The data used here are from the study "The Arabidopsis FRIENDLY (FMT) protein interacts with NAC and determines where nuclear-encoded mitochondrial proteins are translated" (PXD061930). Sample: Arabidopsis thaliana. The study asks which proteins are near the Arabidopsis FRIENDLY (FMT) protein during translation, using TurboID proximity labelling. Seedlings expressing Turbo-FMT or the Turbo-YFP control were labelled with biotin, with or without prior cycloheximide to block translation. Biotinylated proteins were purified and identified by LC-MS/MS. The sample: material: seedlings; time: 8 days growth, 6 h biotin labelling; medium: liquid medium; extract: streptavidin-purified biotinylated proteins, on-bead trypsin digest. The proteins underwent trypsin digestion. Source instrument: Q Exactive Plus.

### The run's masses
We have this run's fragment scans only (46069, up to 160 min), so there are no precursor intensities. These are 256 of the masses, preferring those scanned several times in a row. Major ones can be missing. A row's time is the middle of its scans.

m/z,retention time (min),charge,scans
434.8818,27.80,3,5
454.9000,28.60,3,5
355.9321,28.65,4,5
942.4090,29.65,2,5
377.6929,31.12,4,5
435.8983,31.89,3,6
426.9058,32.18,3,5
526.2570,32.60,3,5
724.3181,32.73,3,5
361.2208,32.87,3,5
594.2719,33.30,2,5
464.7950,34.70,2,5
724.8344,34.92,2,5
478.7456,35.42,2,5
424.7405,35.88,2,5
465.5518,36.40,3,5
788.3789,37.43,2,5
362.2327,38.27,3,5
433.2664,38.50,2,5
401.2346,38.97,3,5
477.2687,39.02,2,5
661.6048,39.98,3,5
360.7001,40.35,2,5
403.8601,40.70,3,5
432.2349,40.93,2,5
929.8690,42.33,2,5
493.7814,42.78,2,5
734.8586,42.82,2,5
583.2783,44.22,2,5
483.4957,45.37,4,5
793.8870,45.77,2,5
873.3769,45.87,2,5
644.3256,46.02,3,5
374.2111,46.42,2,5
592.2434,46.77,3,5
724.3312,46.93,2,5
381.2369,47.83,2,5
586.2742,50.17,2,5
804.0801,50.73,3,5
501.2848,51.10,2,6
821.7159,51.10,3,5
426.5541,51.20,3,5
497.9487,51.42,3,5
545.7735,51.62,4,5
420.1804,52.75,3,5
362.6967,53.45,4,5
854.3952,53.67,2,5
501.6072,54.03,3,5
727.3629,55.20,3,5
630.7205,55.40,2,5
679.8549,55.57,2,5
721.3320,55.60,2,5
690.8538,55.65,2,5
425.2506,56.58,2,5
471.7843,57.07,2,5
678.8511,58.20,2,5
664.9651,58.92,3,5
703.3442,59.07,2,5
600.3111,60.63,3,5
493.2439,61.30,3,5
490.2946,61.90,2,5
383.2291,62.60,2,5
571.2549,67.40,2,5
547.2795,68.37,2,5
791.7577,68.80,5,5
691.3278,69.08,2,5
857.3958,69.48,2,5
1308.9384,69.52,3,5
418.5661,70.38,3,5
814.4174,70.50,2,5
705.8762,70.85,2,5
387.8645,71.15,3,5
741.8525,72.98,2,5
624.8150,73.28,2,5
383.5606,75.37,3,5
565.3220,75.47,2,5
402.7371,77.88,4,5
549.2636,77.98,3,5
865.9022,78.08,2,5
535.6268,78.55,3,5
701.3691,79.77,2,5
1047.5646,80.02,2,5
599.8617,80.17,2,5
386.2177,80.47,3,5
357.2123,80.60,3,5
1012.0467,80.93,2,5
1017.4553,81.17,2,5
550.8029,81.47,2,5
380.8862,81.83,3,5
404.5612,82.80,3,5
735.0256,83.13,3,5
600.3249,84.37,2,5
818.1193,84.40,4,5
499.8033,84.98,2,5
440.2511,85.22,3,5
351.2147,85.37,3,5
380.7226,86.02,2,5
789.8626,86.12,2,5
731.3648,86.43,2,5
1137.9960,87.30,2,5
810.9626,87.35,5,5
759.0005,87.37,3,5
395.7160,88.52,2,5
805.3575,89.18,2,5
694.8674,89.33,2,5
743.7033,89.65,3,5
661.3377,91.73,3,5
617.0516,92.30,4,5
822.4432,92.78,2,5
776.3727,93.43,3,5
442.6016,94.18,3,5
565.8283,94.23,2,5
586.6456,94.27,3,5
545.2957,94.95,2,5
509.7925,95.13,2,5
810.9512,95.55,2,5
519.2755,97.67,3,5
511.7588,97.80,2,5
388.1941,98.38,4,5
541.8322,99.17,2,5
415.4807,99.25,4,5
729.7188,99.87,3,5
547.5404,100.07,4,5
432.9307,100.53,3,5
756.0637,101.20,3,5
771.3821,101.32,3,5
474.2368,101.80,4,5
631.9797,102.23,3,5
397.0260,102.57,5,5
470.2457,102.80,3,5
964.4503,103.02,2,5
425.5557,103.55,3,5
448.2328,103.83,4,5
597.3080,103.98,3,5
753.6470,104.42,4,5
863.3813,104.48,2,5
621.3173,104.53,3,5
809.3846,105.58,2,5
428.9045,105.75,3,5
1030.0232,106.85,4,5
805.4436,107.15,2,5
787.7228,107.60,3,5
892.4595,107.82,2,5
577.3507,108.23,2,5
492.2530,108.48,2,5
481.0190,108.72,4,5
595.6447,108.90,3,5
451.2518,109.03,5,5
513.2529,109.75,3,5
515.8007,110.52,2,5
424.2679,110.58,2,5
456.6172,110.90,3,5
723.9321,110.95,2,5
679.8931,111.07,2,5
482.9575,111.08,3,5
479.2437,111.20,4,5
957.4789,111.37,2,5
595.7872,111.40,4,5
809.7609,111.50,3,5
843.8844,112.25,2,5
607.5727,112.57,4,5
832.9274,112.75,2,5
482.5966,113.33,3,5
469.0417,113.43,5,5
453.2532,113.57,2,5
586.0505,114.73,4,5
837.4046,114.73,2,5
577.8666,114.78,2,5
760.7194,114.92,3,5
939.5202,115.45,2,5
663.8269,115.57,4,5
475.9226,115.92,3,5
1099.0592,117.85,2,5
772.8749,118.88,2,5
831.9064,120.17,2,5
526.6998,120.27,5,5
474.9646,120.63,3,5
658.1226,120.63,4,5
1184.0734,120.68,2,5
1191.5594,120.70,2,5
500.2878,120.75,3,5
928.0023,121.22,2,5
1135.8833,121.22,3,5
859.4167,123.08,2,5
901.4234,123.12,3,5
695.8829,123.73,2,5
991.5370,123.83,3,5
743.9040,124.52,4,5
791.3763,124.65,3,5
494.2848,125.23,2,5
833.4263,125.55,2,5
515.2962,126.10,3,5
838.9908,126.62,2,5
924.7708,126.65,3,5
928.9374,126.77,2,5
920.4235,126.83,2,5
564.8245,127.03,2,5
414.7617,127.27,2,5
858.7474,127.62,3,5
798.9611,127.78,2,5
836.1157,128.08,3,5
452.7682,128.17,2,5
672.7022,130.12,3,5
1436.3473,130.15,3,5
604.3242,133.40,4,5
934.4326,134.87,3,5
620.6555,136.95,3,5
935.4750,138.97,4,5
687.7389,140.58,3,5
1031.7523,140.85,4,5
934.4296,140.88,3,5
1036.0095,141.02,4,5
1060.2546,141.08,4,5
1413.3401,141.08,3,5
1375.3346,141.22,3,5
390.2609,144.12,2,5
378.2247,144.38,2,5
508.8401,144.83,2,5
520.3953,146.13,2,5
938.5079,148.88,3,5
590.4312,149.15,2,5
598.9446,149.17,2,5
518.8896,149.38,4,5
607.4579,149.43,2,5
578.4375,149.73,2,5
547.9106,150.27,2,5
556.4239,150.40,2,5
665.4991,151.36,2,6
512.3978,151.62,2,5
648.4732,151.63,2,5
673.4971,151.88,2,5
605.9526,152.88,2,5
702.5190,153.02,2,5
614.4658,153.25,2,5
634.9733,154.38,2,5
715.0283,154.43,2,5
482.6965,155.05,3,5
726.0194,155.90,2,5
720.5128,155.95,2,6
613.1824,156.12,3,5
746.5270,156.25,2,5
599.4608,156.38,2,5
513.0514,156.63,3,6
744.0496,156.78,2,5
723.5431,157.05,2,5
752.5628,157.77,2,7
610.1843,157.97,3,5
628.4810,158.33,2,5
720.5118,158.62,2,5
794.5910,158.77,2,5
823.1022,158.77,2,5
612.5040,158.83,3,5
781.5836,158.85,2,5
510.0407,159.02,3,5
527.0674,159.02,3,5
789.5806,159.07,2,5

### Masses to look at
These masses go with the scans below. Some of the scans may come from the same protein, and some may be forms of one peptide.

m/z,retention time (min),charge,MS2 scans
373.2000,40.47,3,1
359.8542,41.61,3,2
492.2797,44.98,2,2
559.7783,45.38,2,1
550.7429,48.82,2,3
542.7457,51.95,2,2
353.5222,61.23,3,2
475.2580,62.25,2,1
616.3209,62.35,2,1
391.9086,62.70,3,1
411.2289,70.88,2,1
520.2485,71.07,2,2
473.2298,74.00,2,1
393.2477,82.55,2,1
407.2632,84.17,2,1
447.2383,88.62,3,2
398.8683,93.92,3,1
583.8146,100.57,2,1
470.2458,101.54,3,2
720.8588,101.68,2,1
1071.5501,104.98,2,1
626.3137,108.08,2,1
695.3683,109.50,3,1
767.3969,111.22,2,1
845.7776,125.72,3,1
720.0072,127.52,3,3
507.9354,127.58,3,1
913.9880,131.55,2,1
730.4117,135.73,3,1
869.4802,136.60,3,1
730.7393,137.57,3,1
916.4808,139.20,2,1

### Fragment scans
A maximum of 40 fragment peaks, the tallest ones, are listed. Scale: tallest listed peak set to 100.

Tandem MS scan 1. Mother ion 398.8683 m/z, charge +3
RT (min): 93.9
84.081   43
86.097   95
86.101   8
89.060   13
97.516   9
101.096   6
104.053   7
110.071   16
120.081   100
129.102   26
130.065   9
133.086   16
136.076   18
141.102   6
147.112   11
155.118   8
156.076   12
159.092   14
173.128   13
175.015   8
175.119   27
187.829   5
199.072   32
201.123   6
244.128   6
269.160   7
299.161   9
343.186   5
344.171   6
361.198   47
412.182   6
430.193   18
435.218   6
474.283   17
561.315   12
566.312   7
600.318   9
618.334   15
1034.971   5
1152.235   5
What it could be:
* KDEGFGSLWR (prob. 0.99)
From: ADP,ATP carrier protein 1, mitochondrial (AAC1, P31167)
Ions assigned:
84.081: imm(K-NH3)
86.097: imm(L/I)
120.081: imm(F)
159.092: imm(W)
173.128: internal-SL-CO
175.119: y1
201.123: internal-SL
244.128: b2
343.186: y2-H2O
344.171: y2-NH3
361.198: y2
412.182: b4-H2O
430.193: b4
474.283: y3
561.315: y4
600.318: y5-H2O
618.334: y5

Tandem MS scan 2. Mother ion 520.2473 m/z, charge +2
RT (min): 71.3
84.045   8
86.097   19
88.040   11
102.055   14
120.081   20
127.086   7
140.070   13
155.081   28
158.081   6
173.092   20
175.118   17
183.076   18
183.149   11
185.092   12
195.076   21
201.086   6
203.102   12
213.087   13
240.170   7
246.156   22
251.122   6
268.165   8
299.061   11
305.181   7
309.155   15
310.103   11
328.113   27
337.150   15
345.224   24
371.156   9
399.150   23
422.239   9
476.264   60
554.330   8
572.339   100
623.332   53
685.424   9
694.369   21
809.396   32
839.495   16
What it could be:
* ETDAFMVAR (prob. 0.99)
From: Pyruvate kinase (At5g63680, Q0WN17)
Ions assigned:
84.045: imm(E-H2O)
88.040: imm(D)
102.055: a1
120.081: imm(F)
175.118: y1
203.102: a2
213.087: b2-H2O
246.156: y2
328.113: b3-H2O
345.224: y3
399.150: b4-H2O
476.264: y4
623.332: y5
694.369: y6
809.396: y7
Looks chimeric with: EAGPLPGLGTK [z=2] - b2 201.086, y3 305.181, y6 572.339, y7 685.424, y9 839.495

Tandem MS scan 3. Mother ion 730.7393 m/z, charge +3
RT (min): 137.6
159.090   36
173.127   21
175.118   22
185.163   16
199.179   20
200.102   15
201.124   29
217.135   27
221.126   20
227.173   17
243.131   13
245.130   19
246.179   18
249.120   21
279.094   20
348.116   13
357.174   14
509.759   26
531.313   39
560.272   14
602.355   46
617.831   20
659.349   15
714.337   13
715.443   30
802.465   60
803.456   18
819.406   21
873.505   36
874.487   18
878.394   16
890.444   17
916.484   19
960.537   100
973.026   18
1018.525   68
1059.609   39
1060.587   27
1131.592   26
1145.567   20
What it could be:
* FTN[Deamidated]KDIVAQIVSASIAGDIVK (prob. 0.80)
* FTNKDIVAQ[Deamidated]IVSASIAGDIVK (prob. 0.05)
Same sequence; the site is what is uncertain.
From: Large ribosomal subunit protein uL18z (RPL5A, Q8LBI1) (or a close relative)
Ions assigned (top candidate):
173.127: internal-SI-CO
200.102: internal-AQ
201.124: internal-SI
221.126: a2
246.179: y2
249.120: b2
357.174: internal-IAGD
509.759: b9++
531.313: y5
602.355: y6
659.349: b12++
715.443: y7
802.465: y8
873.505: y9
890.444: b8
916.484: b18++
960.537: y10
973.026: b19++
1018.525: b9
1059.609: y11
1131.592: b10

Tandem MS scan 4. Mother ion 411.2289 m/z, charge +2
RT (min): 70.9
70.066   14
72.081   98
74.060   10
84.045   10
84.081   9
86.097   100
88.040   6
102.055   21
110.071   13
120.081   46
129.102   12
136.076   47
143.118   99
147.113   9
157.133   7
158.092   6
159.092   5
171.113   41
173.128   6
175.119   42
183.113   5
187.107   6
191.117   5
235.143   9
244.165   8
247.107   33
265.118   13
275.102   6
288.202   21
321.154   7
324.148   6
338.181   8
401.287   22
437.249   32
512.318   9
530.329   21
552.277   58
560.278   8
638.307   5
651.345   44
What it could be:
* GLVDVYR (prob. 0.99)
From: ADP,ATP carrier protein 1, mitochondrial (AAC1, P31167)
Ions assigned:
72.081: imm(V)
86.097: imm(L/I)
88.040: imm(D)
136.076: imm(Y)
143.118: a2
158.092: y1-NH3
171.113: b2
175.119: y1
321.154: y2-NH3
338.181: y2
437.249: y3
552.277: y4
651.345: y5

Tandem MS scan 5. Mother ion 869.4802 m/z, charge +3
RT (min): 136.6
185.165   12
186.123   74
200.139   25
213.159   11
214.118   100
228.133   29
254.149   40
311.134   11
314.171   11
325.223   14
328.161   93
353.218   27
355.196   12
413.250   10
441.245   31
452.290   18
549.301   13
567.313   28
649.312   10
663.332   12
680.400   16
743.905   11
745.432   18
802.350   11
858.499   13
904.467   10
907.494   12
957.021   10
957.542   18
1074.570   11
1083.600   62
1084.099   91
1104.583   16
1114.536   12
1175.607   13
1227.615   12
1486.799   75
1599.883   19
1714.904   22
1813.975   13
What it could be:
* NVNLPGVVVDLPTLTDKDVEDILK (prob. 0.90)
From: Pyruvate kinase (At5g63680, Q0WN17)
Ions assigned:
186.123: a2
200.139: internal-NL-CO
214.118: b2
228.133: internal-NL
254.149: internal-PGV
311.134: b3-NH3
314.171: internal-VVD
328.161: b3
353.218: internal-PGVV
413.250: a4
441.245: b4
567.313: internal-PGVVVD
743.905: y13++
907.494: y16++
957.021: y17++
1074.570: y9
1083.600: y20++
1084.099: y20++ M+1
1175.607: y10
1486.799: y13
1599.883: y14
1714.904: y15
1813.975: y16

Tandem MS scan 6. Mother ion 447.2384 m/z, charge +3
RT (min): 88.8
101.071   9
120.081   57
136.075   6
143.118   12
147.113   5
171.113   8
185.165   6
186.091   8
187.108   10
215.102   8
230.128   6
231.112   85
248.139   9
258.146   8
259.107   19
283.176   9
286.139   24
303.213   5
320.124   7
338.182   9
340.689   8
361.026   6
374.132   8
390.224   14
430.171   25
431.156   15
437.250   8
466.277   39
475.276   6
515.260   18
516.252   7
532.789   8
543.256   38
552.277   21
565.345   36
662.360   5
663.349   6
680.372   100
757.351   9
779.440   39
What it could be:
* QFDGLVDVYRK (prob. 0.99)
From: ADP,ATP carrier protein 1, mitochondrial (AAC1, P31167)
Ions assigned:
101.071: a1
120.081: imm(F)
136.075: imm(Y)
143.118: internal-GL-CO
147.113: y1
171.113: internal-GL
187.108: internal-VD-CO
215.102: internal-VD
248.139: a2
259.107: b2-NH3
283.176: y4++
286.139: internal-DGL
303.213: y2
320.124: internal-FDG
340.689: y5++
374.132: b3-NH3
390.224: y6++
430.171: b4-H2O
431.156: b4-NH3
466.277: y3
475.276: y8++
532.789: y9++
543.256: b5-H2O
565.345: y4
662.360: y5-H2O
663.349: y5-NH3
680.372: y5
757.351: b7-H2O
779.440: y6

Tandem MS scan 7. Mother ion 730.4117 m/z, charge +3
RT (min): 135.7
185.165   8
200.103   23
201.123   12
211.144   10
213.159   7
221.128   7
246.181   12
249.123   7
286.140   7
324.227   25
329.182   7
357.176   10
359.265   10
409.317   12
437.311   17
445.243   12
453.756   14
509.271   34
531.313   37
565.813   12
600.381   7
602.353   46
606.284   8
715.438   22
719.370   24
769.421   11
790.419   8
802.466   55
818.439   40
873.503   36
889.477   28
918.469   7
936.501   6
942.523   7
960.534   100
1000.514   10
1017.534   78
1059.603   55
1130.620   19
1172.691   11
What it could be:
* FTNKDIVAQIVSASIAGDIVK (prob. 0.99)
From: Large ribosomal subunit protein uL18z (RPL5A, Q8LBI1) (or a close relative)
Ions assigned:
185.165: internal-IV-CO
200.103: internal-AQ
201.123: internal-SI
213.159: internal-IV
221.128: a2
246.181: y2
249.123: b2
286.140: internal-GDI
329.182: internal-SIAG
357.176: internal-IAGD
359.265: y3
445.243: b8++
509.271: b9++
531.313: y5
565.813: b10++
602.353: y6
606.284: b5
715.438: y7
719.370: b6
802.466: y8
818.439: b7
873.503: y9
889.477: b8
942.523: y10-H2O
960.534: y10
1000.514: b9-NH3
1017.534: b9
1059.603: y11
1130.620: b10
1172.691: y12

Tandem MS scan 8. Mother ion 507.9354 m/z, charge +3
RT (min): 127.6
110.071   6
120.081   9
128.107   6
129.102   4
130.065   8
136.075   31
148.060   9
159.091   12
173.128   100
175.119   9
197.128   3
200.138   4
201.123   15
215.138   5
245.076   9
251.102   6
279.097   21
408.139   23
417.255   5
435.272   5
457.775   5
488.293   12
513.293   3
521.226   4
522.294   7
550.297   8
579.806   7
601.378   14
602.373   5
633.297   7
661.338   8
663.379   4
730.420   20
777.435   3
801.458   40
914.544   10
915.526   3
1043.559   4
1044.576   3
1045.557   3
What it could be:
* SIYDEIAELANKR (prob. 0.99)
From: Nonsense-mediated mRNA decay factor SMG7 (SMG7, A9QM73)
Ions assigned:
136.075: imm(Y)
173.128: a2
175.119: y1
201.123: b2
245.076: internal-DE
251.102: internal-YD-CO
279.097: internal-YD
408.139: internal-YDE
417.255: y3
457.775: y8++
488.293: y4
513.293: y9-H2O++
521.226: internal-IYDE
522.294: y9++
579.806: y10++
601.378: y5
661.338: y11++
730.420: y6
801.458: y7
914.544: y8

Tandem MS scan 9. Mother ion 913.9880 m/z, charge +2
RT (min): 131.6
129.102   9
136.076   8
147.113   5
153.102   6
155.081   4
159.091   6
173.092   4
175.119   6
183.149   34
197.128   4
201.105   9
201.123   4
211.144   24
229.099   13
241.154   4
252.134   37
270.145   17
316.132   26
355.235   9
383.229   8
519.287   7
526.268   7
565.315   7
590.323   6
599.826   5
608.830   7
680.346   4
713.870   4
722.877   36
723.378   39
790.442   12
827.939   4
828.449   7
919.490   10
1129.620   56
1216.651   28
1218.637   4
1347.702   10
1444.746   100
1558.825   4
What it could be:
* ATPLPMSPLESLASSAVR (prob. 0.99)
From: a variant or close relative of Pyruvate kinase (At5g63680, Q0WN17)
Ions assigned:
155.081: b2-H2O
173.092: b2
175.119: y1
183.149: internal-PL-CO
201.105: internal-PM-CO
201.123: internal-SL
211.144: internal-PL
229.099: internal-PM
252.134: b3-H2O
270.145: b3
316.132: internal-PMS
355.235: a4
383.229: b4
519.287: y5
526.268: internal-PLPMS
565.315: y11++
590.323: y6
599.826: y12-H2O++
608.830: y12++
680.346: b7-H2O
713.870: y14-H2O++
722.877: y14++
723.378: y14++ M+1
790.442: y8
827.939: y16++
919.490: y9
1129.620: y11
1216.651: y12
1347.702: y13
1444.746: y14

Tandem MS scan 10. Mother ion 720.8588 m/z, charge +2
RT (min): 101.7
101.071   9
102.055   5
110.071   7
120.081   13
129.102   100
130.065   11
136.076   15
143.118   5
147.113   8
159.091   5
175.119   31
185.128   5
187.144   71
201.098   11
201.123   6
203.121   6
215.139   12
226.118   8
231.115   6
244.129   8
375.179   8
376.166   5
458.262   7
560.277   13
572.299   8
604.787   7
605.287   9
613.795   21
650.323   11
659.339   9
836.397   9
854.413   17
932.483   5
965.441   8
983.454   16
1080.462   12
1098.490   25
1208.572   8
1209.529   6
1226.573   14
What it could be:
* TIKDEGFGSLW[Dioxidation]R (prob. 0.90)
From: ADP,ATP carrier protein 1, mitochondrial (AAC1, P31167)
Ions assigned:
102.055: imm(E)
120.081: imm(F)
159.091: imm(W)
175.119: y1
187.144: a2
201.123: internal-SL
215.139: b2
244.129: internal-KD
375.179: y2-H2O
376.166: y2-NH3
458.262: b4
604.787: y10-H2O++
605.287: y10-NH3++
613.795: y10++
650.323: y5
836.397: y7-H2O
854.413: y7
965.441: y8-H2O
983.454: y8
1080.462: y9-H2O
1098.490: y9
1208.572: y10-H2O
1226.573: y10

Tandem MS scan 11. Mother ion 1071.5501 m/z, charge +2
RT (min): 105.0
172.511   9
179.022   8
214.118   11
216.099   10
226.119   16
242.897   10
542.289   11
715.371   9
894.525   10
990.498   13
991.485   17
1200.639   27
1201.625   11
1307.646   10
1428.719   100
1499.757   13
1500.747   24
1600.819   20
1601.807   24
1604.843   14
What it could be:
* NVTNLTAPMPIASATGNNLSR (prob. 0.90)
From: Serine/threonine-protein kinase ATG1b (ATG1B, F4JBP3)
Ions assigned:
214.118: b2
216.099: internal-TN
542.289: b5
990.498: y10
1200.639: y12
1428.719: y14
1499.757: y15
1600.819: y16

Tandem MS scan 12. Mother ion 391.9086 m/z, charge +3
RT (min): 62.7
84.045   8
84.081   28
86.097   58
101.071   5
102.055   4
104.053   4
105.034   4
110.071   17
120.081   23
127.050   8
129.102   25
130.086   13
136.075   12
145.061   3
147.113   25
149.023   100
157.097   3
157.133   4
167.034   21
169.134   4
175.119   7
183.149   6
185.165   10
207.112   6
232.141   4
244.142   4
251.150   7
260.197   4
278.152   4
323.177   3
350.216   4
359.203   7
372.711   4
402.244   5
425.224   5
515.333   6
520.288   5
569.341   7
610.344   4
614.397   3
What it could be:
* HLVHGTVVAIK (prob. 0.99)
From: Serine/threonine-protein kinase ATG1b (ATG1B, F4JBP3)
Ions assigned:
84.081: imm(K-NH3)
86.097: imm(L/I)
110.071: imm(H)
129.102: y1-H2O
130.086: y1-NH3
147.113: y1
244.142: b4++
251.150: b2
260.197: y2
323.177: b6++
350.216: b3
372.711: b7++

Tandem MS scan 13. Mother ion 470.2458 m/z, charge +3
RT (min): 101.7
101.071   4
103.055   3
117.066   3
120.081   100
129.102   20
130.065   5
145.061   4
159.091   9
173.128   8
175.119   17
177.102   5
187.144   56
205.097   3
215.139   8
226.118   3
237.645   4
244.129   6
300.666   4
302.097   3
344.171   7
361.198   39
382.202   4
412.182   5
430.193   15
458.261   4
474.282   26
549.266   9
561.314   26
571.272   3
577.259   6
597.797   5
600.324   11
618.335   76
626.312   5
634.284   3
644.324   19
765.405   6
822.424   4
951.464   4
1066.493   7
Relative to scan 10, the neutral mass is about 31.99 Da lighter. Shared peaks include scan 10's b2, b4 and y1. Moved by the same mass, divided by the ion's charge: scan 10's y5 to 618.335, y7 to 822.424, y8 to 951.464, y9 to 1066.493, y10++ to 597.797.
What it could be:
* TIKDEGFGSLWR (prob. 0.99)
From: ADP,ATP carrier protein 1, mitochondrial (AAC1, P31167)
Ions assigned:
117.066: internal-GS-CO
120.081: imm(F)
145.061: internal-GS
159.091: imm(W)
175.119: y1
177.102: internal-GF-CO
187.144: a2
205.097: internal-GF
215.139: b2
237.645: y3++
244.129: internal-KD
300.666: y5-H2O++
302.097: internal-DEG
344.171: y2-NH3
361.198: y2
430.193: internal-KDEG
458.261: b4
474.282: y3
561.314: y4
597.797: y10++
600.324: y5-H2O
618.335: y5
626.312: b6-H2O
644.324: b6
765.405: y6
822.424: y7
951.464: y8
1066.493: y9

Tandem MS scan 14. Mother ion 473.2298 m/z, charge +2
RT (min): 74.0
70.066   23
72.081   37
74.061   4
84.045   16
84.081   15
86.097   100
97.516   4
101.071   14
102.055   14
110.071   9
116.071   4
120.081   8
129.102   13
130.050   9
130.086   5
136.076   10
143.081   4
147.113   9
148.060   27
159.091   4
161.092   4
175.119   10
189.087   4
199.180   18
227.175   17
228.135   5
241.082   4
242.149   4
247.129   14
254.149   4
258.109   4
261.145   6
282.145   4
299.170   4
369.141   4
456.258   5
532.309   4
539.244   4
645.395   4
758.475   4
What it could be:
* EGIQEQLE (prob. 0.25)
From: ATP synthase subunit alpha, chloroplastic (atpA, P56757), if the peptide is right
Ions assigned:
84.045: imm(E-H2O)
86.097: imm(L/I)
101.071: imm(Q)
102.055: a1
130.050: y1-H2O
148.060: y1
261.145: y2
282.145: b3-H2O
299.170: internal-GIQ
539.244: b5-H2O

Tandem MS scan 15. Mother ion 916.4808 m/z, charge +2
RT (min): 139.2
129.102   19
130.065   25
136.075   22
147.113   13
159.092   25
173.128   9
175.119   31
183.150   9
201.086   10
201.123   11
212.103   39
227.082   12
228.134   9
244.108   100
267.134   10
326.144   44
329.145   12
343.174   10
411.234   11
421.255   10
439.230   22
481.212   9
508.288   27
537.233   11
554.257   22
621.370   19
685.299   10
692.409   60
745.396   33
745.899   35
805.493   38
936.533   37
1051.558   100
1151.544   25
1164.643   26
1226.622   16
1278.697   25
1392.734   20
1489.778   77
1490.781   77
What it could be:
* WGVPNNIDMIALSFVR (prob. 0.99)
From: Pyruvate kinase (At5g63680, Q0WN17)
Ions assigned:
159.092: imm(W)
173.128: internal-LS-CO
175.119: y1
201.123: internal-LS
212.103: internal-PN
228.134: internal-NI
244.108: b2
326.144: internal-PNN
343.174: b3
421.255: y3
439.230: internal-PNNI
508.288: y4
554.257: internal-PNNID
621.370: y5
685.299: internal-PNNIDM
692.409: y6
745.396: y13++
745.899: y13++ M+1
805.493: y7
936.533: y8
1051.558: y9
1164.643: y10
1278.697: y11
1392.734: y12
1489.778: y13
1490.781: y13 M+1

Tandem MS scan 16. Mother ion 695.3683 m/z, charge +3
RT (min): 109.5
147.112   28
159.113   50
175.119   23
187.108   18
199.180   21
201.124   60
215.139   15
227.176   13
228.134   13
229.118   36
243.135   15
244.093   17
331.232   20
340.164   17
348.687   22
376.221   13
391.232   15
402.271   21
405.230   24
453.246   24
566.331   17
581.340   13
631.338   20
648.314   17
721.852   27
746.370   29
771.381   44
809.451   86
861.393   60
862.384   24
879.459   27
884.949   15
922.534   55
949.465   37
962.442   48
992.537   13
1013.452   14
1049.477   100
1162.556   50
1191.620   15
What it could be:
* DLKPQNLLLSTDDNDAALK (prob. 0.99)
From: Serine/threonine-protein kinase ATG1b (ATG1B, F4JBP3)
Ions assigned:
147.112: y1
199.180: internal-LL-CO
201.124: a2
227.176: internal-LL
228.134: internal-NL
229.118: b2
331.232: y3
340.164: internal-PQN
348.687: b6++
402.271: y4
405.230: b7++
453.246: internal-PQNL
566.331: internal-PQNLL
631.338: y6
746.370: y7
809.451: b7
861.393: y8
922.534: b8
962.442: y9
1049.477: y10
1162.556: y11

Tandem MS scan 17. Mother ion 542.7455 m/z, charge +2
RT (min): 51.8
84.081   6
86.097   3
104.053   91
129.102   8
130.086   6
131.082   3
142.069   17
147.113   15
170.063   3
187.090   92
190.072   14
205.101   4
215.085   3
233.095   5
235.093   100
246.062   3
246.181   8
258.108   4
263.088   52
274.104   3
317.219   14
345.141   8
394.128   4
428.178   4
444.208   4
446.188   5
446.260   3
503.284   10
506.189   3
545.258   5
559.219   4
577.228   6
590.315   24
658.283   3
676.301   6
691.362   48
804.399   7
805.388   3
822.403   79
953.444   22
What it could be:
* MMMTSGEAVK (prob. 0.99)
From: ADP,ATP carrier protein 1, mitochondrial (AAC1, P31167) (or a close relative)
Ions assigned:
84.081: imm(K-NH3)
104.053: imm(M)
129.102: y1-H2O
130.086: y1-NH3
147.113: y1
205.101: internal-MT-CO
215.085: internal-MT-H2O
233.095: internal-MT
235.093: a2
246.181: y2
258.108: internal-GEA
263.088: b2
274.104: internal-SGE
317.219: y3
345.141: internal-SGEA
394.128: b3
446.260: y4
503.284: y5
590.315: y6
691.362: y7
804.399: y8-H2O
822.403: y8
953.444: y9

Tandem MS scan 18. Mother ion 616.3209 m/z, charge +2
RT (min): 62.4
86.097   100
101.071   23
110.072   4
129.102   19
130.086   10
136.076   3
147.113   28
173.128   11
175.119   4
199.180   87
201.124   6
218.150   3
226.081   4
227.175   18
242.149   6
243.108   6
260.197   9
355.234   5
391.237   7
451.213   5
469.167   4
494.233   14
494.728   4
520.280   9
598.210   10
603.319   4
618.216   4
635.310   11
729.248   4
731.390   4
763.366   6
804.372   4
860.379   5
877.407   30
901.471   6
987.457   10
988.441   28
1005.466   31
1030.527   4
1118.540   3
What it could be:
* LIQNQDEMIK (prob. 0.80)
* LIQNQDEMLK (prob. 0.20)
Mass alone cannot separate the I and L versions.
From: ADP,ATP carrier protein 1, mitochondrial (AAC1, P31167) (or a close relative)
Ions assigned (top candidate):
86.097: imm(L/I)
101.071: imm(Q)
129.102: y1-H2O
130.086: y1-NH3
147.113: y1
199.180: a2
227.175: b2
242.149: internal-IQ
243.108: internal-QN
260.197: y2
355.234: b3
391.237: y3
494.233: y8-H2O++
494.728: y8-NH3++
520.280: y4
635.310: y5
763.366: y6
860.379: y7-NH3
877.407: y7
987.457: y8-H2O
988.441: y8-NH3
1005.466: y8

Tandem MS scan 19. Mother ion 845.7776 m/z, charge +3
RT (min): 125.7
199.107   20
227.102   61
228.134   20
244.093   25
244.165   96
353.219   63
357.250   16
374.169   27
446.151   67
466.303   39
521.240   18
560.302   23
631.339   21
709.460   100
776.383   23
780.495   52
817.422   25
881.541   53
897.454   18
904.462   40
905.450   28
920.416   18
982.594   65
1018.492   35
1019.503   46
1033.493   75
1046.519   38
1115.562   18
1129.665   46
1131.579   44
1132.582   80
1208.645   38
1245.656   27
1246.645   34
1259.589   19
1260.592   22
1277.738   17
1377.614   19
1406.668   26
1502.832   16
What it could be:
* IKGYGDAAQEPEFFTTAPALAIPK (prob. 0.90)
From: Acetyl-CoA acetyltransferase 2 (ACCT2, Q8S4Y1)
Ions assigned:
199.107: internal-EP-CO
227.102: internal-EP
244.093: internal-GDA
244.165: y2
353.219: internal-APAL
357.250: y3
374.169: internal-PEF
466.303: internal-PALAI
521.240: internal-PEFF
709.460: y7
776.383: b8
780.495: y8
881.541: y9
904.462: b9
982.594: y10
1033.493: b10
1129.665: y11
1259.589: b12
1260.592: b12 M+1
1406.668: b13
1502.832: y14
Looks chimeric with: DSNEILNSWAGNLEK [z=2] - b4 446.151, y5 560.302, y6 631.339, y7 817.422, y9 1018.492, y10 1131.579

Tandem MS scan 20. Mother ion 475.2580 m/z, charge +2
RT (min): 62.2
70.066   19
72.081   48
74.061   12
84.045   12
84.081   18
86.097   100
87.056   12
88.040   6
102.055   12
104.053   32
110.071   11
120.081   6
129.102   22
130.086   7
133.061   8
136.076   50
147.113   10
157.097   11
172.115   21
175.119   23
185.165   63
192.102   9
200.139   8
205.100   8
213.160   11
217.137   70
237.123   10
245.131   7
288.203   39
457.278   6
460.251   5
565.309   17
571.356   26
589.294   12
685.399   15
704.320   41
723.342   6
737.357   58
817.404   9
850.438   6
What it could be:
* VIGDYAVGR (prob. 0.99)
From: Serine/threonine-protein kinase ATG1b (ATG1B, F4JBP3)
Ions assigned:
72.081: imm(V)
86.097: imm(L/I)
88.040: imm(D)
129.102: internal-VG-CO
136.076: imm(Y)
157.097: internal-VG
175.119: y1
185.165: a2
213.160: b2
565.309: y5
737.357: y7
850.438: y8

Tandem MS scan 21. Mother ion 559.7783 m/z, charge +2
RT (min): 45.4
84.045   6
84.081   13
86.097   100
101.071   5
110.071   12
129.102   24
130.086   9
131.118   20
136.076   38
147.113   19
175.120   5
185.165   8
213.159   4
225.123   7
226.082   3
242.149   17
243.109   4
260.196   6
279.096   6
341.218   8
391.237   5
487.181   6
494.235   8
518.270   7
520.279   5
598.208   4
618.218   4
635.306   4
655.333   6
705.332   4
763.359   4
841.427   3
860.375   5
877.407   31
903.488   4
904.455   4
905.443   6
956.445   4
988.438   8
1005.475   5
What it could be:
* IQNQDEMIK (prob. 0.80)
* IQNQDEMLK (prob. 0.20)
Mass alone cannot separate the I and L versions.
From: ADP,ATP carrier protein 1, mitochondrial (AAC1, P31167) (or a close relative)
Ions assigned (top candidate):
84.045: imm(E-H2O)
84.081: imm(K-NH3)
86.097: imm(L/I)
101.071: imm(Q)
129.102: y1-H2O
130.086: y1-NH3
147.113: y1
225.123: b2-NH3
242.149: b2
243.109: internal-QN
260.196: y2
391.237: y3
487.181: internal-NQDE
494.235: y8-H2O++
520.279: y4
635.306: y5
763.359: y6
860.375: y7-NH3
877.407: y7
988.438: y8-NH3

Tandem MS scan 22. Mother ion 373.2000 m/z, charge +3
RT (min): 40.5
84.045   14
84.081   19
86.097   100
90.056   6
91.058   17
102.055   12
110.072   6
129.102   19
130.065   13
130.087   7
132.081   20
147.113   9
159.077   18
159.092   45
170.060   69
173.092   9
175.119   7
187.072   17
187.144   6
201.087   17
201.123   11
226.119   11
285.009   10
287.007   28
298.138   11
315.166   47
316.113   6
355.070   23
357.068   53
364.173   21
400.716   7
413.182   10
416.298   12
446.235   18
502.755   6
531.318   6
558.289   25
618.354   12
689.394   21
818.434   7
What it could be:
* IDAEASDLRK (prob. 0.99)
From: At5g13560 (At5g13560, Q8GY46)
Ions assigned:
84.045: imm(E-H2O)
84.081: imm(K-NH3)
86.097: imm(L/I)
102.055: imm(E)
129.102: y1-H2O
130.087: y1-NH3
147.113: y1
201.123: a2
316.113: internal-DAE
400.716: y7-H2O++
416.298: y3
502.755: y9++
531.318: y4
618.354: y5
689.394: y6
818.434: y7

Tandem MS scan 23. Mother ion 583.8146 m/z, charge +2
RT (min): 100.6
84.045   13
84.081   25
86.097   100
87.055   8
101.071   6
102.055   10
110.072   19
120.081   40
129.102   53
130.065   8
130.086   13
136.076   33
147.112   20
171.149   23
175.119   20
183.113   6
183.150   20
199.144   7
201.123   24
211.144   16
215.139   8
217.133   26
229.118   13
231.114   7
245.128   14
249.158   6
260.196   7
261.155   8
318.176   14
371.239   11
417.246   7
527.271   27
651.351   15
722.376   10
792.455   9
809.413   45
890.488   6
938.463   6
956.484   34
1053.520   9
What it could be:
* LPFSASFVGGGK (prob. 0.99)
From: Protein S40-7 (S40-7, Q9LKA1)
Ions assigned:
84.081: imm(K-NH3)
86.097: imm(L/I)
120.081: imm(F)
129.102: y1-H2O
130.086: y1-NH3
147.112: y1
183.150: a2
211.144: b2
217.133: internal-PF-CO
245.128: internal-PF
261.155: y3
318.176: y4
417.246: y5
527.271: y11++
651.351: y7
722.376: y8
809.413: y9
938.463: y10-H2O
956.484: y10
1053.520: y11

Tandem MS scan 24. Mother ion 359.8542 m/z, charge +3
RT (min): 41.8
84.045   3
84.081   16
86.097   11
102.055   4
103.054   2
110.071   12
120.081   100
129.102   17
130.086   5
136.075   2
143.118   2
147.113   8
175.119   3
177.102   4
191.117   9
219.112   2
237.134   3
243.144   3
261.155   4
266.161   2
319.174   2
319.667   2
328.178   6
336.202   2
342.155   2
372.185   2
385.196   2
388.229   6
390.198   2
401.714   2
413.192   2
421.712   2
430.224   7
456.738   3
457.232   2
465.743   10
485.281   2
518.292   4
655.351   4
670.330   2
What it could be:
* FAGFHKENK (prob. 0.99)
From: Large ribosomal subunit protein uL18z (RPL5A, Q8LBI1) (or a close relative)
Ions assigned:
84.045: imm(E-H2O)
84.081: imm(K-NH3)
102.055: imm(E)
110.071: imm(H)
120.081: imm(F)
129.102: y1-H2O
130.086: y1-NH3
147.113: y1
191.117: a2
219.112: b2
243.144: y2-H2O
261.155: y2
266.161: internal-HK
319.174: y5-H2O++
319.667: y5-NH3++
328.178: y5++
342.155: internal-GFH
372.185: y3-H2O
390.198: y3
401.714: y6++
413.192: internal-AGFH
421.712: y7-NH3++
430.224: y7++
456.738: y8-H2O++
457.232: y8-NH3++
465.743: y8++
518.292: y4
655.351: y5

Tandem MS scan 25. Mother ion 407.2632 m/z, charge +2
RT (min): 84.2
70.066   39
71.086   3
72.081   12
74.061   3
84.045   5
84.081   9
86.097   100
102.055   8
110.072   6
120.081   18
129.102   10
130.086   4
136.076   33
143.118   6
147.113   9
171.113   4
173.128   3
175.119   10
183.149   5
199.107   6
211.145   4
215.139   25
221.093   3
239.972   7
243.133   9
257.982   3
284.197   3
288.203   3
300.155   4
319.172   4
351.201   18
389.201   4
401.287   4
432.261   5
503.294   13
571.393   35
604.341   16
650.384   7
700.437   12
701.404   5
What it could be:
* LEGLLIR (prob. 0.99)
From: At5g13560 (At5g13560, Q8GY46)
Ions assigned:
84.045: imm(E-H2O)
86.097: imm(L/I)
102.055: imm(E)
143.118: internal-GL-CO
171.113: internal-GL
175.119: y1
215.139: a2
243.133: b2
284.197: internal-GLL
288.203: y2
300.155: b3
401.287: y3
571.393: y5
700.437: y6

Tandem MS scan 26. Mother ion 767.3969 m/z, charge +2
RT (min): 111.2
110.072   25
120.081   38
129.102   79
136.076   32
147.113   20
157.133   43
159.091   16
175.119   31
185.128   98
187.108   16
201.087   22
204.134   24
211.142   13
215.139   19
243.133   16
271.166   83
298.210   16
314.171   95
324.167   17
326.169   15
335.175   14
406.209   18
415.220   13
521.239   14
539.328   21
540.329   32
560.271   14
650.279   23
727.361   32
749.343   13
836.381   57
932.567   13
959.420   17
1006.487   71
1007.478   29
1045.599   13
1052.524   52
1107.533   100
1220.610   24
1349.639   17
What it could be:
* IAELTGLSVEDAMGK (prob. 0.99)
From: Phytochrome D (PHYD, P42497)
Ions assigned:
129.102: y1-H2O
147.113: y1
157.133: a2
185.128: b2
187.108: y2-NH3
201.087: internal-AE
204.134: y2
215.139: internal-LT
243.133: internal-EL
314.171: b3
335.175: y3
406.209: y4
415.220: internal-AELT
521.239: y5
650.279: y6
749.343: y7
836.381: y8
1006.487: y10
1107.533: y11
1220.610: y12

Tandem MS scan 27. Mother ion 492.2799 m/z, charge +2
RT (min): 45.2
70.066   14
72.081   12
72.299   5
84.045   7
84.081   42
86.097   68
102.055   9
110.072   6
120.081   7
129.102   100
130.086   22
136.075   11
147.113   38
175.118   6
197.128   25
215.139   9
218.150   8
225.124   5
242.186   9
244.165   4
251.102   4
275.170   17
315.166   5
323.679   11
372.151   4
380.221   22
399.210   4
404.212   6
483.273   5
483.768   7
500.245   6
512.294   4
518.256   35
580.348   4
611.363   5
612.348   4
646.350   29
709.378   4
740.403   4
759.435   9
What it could be:
* [Gln->pyro-Glu]-QILKNEGAK (prob. 0.99)
From: ADP,ATP carrier protein 1, mitochondrial (AAC1, P31167)
Ions assigned:
84.045: a1
84.081: imm(K-NH3)
86.097: imm(L/I)
102.055: imm(E)
129.102: y1-H2O
130.086: y1-NH3
147.113: y1
197.128: a2
218.150: y2
225.124: b2
242.186: internal-LK
275.170: y3
315.166: y6-NH3++
323.679: y6++
372.151: internal-NEGA
380.221: y7++
404.212: y4
483.273: parent-H2O++
483.768: parent-NH3++
500.245: y5-H2O
518.256: y5
580.348: b5
646.350: y6
759.435: y7

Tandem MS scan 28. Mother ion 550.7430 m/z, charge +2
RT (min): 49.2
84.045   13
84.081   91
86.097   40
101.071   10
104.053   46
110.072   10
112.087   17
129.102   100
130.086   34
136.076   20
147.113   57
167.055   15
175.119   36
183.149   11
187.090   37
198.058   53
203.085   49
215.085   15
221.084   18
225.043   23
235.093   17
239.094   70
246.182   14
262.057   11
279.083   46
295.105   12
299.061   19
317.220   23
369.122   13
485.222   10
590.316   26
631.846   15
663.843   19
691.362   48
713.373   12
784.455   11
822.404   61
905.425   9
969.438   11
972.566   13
Compared with scan 17, this peptide measures about 16.00 Da heavier. Shared peaks include that scan's y1, y2, y3, y6, y7 and y8. Moved by the same mass: scan 17's b2 to 279.083, y9 to 969.438.
What it could be:
* MM[Oxidation]MTSGEAVK (prob. 0.98)
From: ADP,ATP carrier protein 1, mitochondrial (AAC1, P31167) (or a close relative)
Ions assigned:
84.045: imm(E-H2O)
84.081: imm(K-NH3)
104.053: imm(M)
129.102: y1-H2O
130.086: y1-NH3
147.113: y1
215.085: b2-CH4SO
246.182: y2
279.083: b2
317.220: y3
485.222: y9++
590.316: y6
691.362: y7
822.404: y8
969.438: y9

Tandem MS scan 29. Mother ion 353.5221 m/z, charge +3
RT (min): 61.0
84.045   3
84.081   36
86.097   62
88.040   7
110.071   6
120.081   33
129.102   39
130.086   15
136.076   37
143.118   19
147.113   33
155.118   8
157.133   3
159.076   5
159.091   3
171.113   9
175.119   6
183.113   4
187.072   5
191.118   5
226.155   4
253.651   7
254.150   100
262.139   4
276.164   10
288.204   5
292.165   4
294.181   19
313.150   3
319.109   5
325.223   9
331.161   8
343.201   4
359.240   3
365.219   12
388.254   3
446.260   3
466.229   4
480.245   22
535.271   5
What it could be:
* YKSSLDAFK (prob. 0.99)
From: ADP,ATP carrier protein 1, mitochondrial (AAC1, P31167)
Ions assigned:
84.081: imm(K-NH3)
86.097: imm(L/I)
88.040: imm(D)
120.081: imm(F)
129.102: y1-H2O
130.086: y1-NH3
136.076: imm(Y)
147.113: y1
159.076: internal-DA-CO
183.113: y3++
187.072: internal-DA
292.165: b2
294.181: y2
365.219: y3
466.229: b4
480.245: y4

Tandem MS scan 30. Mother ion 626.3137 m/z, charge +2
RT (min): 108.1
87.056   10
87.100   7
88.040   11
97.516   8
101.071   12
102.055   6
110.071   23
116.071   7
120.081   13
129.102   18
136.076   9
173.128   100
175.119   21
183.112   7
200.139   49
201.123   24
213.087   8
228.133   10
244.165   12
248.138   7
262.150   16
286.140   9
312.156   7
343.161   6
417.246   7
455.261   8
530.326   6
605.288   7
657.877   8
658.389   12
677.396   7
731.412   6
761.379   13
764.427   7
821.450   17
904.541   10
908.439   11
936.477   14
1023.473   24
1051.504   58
What it could be:
* SIDDGSFLLER (prob. 0.99)
From: Phytochrome D (PHYD, P42497)
Ions assigned:
88.040: imm(D)
102.055: imm(E)
120.081: imm(F)
173.128: a2
175.119: y1
183.112: b2-H2O
201.123: b2
417.246: y3
530.326: y4
677.396: y5
764.427: y6
821.450: y7
936.477: y8
1051.504: y9

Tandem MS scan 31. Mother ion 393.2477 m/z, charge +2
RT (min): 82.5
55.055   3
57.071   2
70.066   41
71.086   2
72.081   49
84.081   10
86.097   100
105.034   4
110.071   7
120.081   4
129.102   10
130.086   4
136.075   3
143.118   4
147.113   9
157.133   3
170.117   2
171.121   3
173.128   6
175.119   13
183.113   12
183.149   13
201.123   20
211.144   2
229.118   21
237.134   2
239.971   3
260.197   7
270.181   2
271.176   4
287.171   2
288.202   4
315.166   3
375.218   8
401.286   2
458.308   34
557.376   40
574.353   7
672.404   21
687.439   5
What it could be:
* LDVGLIR (prob. 0.99)
From: Large ribosomal subunit protein uL18z (RPL5A, Q8LBI1) (or a close relative)
Ions assigned:
72.081: imm(V)
86.097: imm(L/I)
175.119: y1
201.123: a2
229.118: b2
270.181: internal-VGL
271.176: y2-NH3
288.202: y2
401.286: y3
458.308: y4
557.376: y5
672.404: y6

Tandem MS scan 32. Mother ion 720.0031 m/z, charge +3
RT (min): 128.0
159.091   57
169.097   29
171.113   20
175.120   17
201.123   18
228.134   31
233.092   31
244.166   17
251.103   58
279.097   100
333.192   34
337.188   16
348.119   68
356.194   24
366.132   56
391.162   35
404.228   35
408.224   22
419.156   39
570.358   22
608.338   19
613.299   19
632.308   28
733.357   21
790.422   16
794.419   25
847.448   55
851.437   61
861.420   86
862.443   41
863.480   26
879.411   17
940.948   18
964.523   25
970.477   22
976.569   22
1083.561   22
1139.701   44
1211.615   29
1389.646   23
What it could be: none found

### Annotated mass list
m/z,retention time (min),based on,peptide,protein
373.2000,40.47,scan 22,IDAEASDLRK,At5g13560 (Q8GY46)
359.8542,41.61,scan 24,FAGFHKENK,RPL5A (or a close relative)
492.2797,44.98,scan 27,[Gln->pyro-Glu]-QILKNEGAK,AAC1
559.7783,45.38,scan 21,IQNQDEMIK (I or L uncertain),AAC1 (or a close relative)
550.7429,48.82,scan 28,MM[Oxidation]MTSGEAVK,AAC1 (or a close relative)
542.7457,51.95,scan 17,MMMTSGEAVK,AAC1 (or a close relative)
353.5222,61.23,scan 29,YKSSLDAFK,AAC1
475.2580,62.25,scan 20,VIGDYAVGR,ATG1B
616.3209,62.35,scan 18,LIQNQDEMIK (I or L uncertain),AAC1 (or a close relative)
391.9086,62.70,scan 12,HLVHGTVVAIK,ATG1B
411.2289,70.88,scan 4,GLVDVYR,AAC1
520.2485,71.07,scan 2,ETDAFMVAR,Pyruvate kinase (Q0WN17)
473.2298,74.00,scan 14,EGIQEQLE (only a guess),"atpA, if the peptide is right"
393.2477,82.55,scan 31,LDVGLIR,RPL5A (or a close relative)
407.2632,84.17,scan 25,LEGLLIR,At5g13560 (Q8GY46)
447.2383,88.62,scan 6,QFDGLVDVYRK,AAC1
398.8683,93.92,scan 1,KDEGFGSLWR,AAC1
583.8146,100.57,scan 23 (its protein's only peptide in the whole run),LPFSASFVGGGK,S40-7 (rests on one peptide)
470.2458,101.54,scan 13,TIKDEGFGSLWR,AAC1
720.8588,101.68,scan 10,TIKDEGFGSLW[Dioxidation]R,AAC1
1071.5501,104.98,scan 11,NVTNLTAPMPIASATGNNLSR,ATG1B
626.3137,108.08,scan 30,SIDDGSFLLER,PHYD
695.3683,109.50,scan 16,DLKPQNLLLSTDDNDAALK,ATG1B
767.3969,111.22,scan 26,IAELTGLSVEDAMGK,PHYD
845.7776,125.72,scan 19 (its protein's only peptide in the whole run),IKGYGDAAQEPEFFTTAPALAIPK,ACCT2 (rests on one peptide)
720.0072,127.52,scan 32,unknown,-
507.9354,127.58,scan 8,SIYDEIAELANKR,SMG7
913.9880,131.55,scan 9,ATPLPMSPLESLASSAVR,a variant or close relative of Pyruvate kinase (Q0WN17)
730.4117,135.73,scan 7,FTNKDIVAQIVSASIAGDIVK,RPL5A (or a close relative)
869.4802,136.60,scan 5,NVNLPGVVVDLPTLTDKDVEDILK,Pyruvate kinase (Q0WN17)
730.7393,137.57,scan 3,FTN[Deamidated]KDIVAQIVSASIAGDIVK (site uncertain),RPL5A (or a close relative)
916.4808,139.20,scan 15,WGVPNNIDMIALSFVR,Pyruvate kinase (Q0WN17)

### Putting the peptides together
- Scans 1, 4, 6, 10, 13, 17, 18, 21, 27, 28 and 29: 9 peptides of ADP,ATP carrier protein 1, mitochondrial (AAC1, P31167). These scans cover residues 107-116, 134-145, 228-238 and 314-341 of its 381 residues. 3 of the peptides could also come from a close relative.
- Scans 2, 5, 9 and 15: 4 peptides of Pyruvate kinase (At5g63680, Q0WN17) or of its close relatives.
- Scans 3, 7, 24 and 31: 3 peptides of Large ribosomal subunit protein uL18z (RPL5A, Q8LBI1). These scans cover residues 55-75, 145-151 and 179-187 of its 301 residues. Each could also come from a close relative.
- Scans 11, 12, 16 and 20: 4 peptides of Serine/threonine-protein kinase ATG1b (ATG1B, F4JBP3). These scans cover residues 16-24, 39-49, 142-160 and 459-479 of its 711 residues.
- Scans 22 and 25: 2 peptides of At5g13560 (At5g13560, Q8GY46). These scans cover residues 228-237 and 279-285 of its 679 residues.
- Scans 26 and 30: 2 peptides of Phytochrome D (PHYD, P42497). These scans cover residues 687-701 and 991-1001 of its 1164 residues.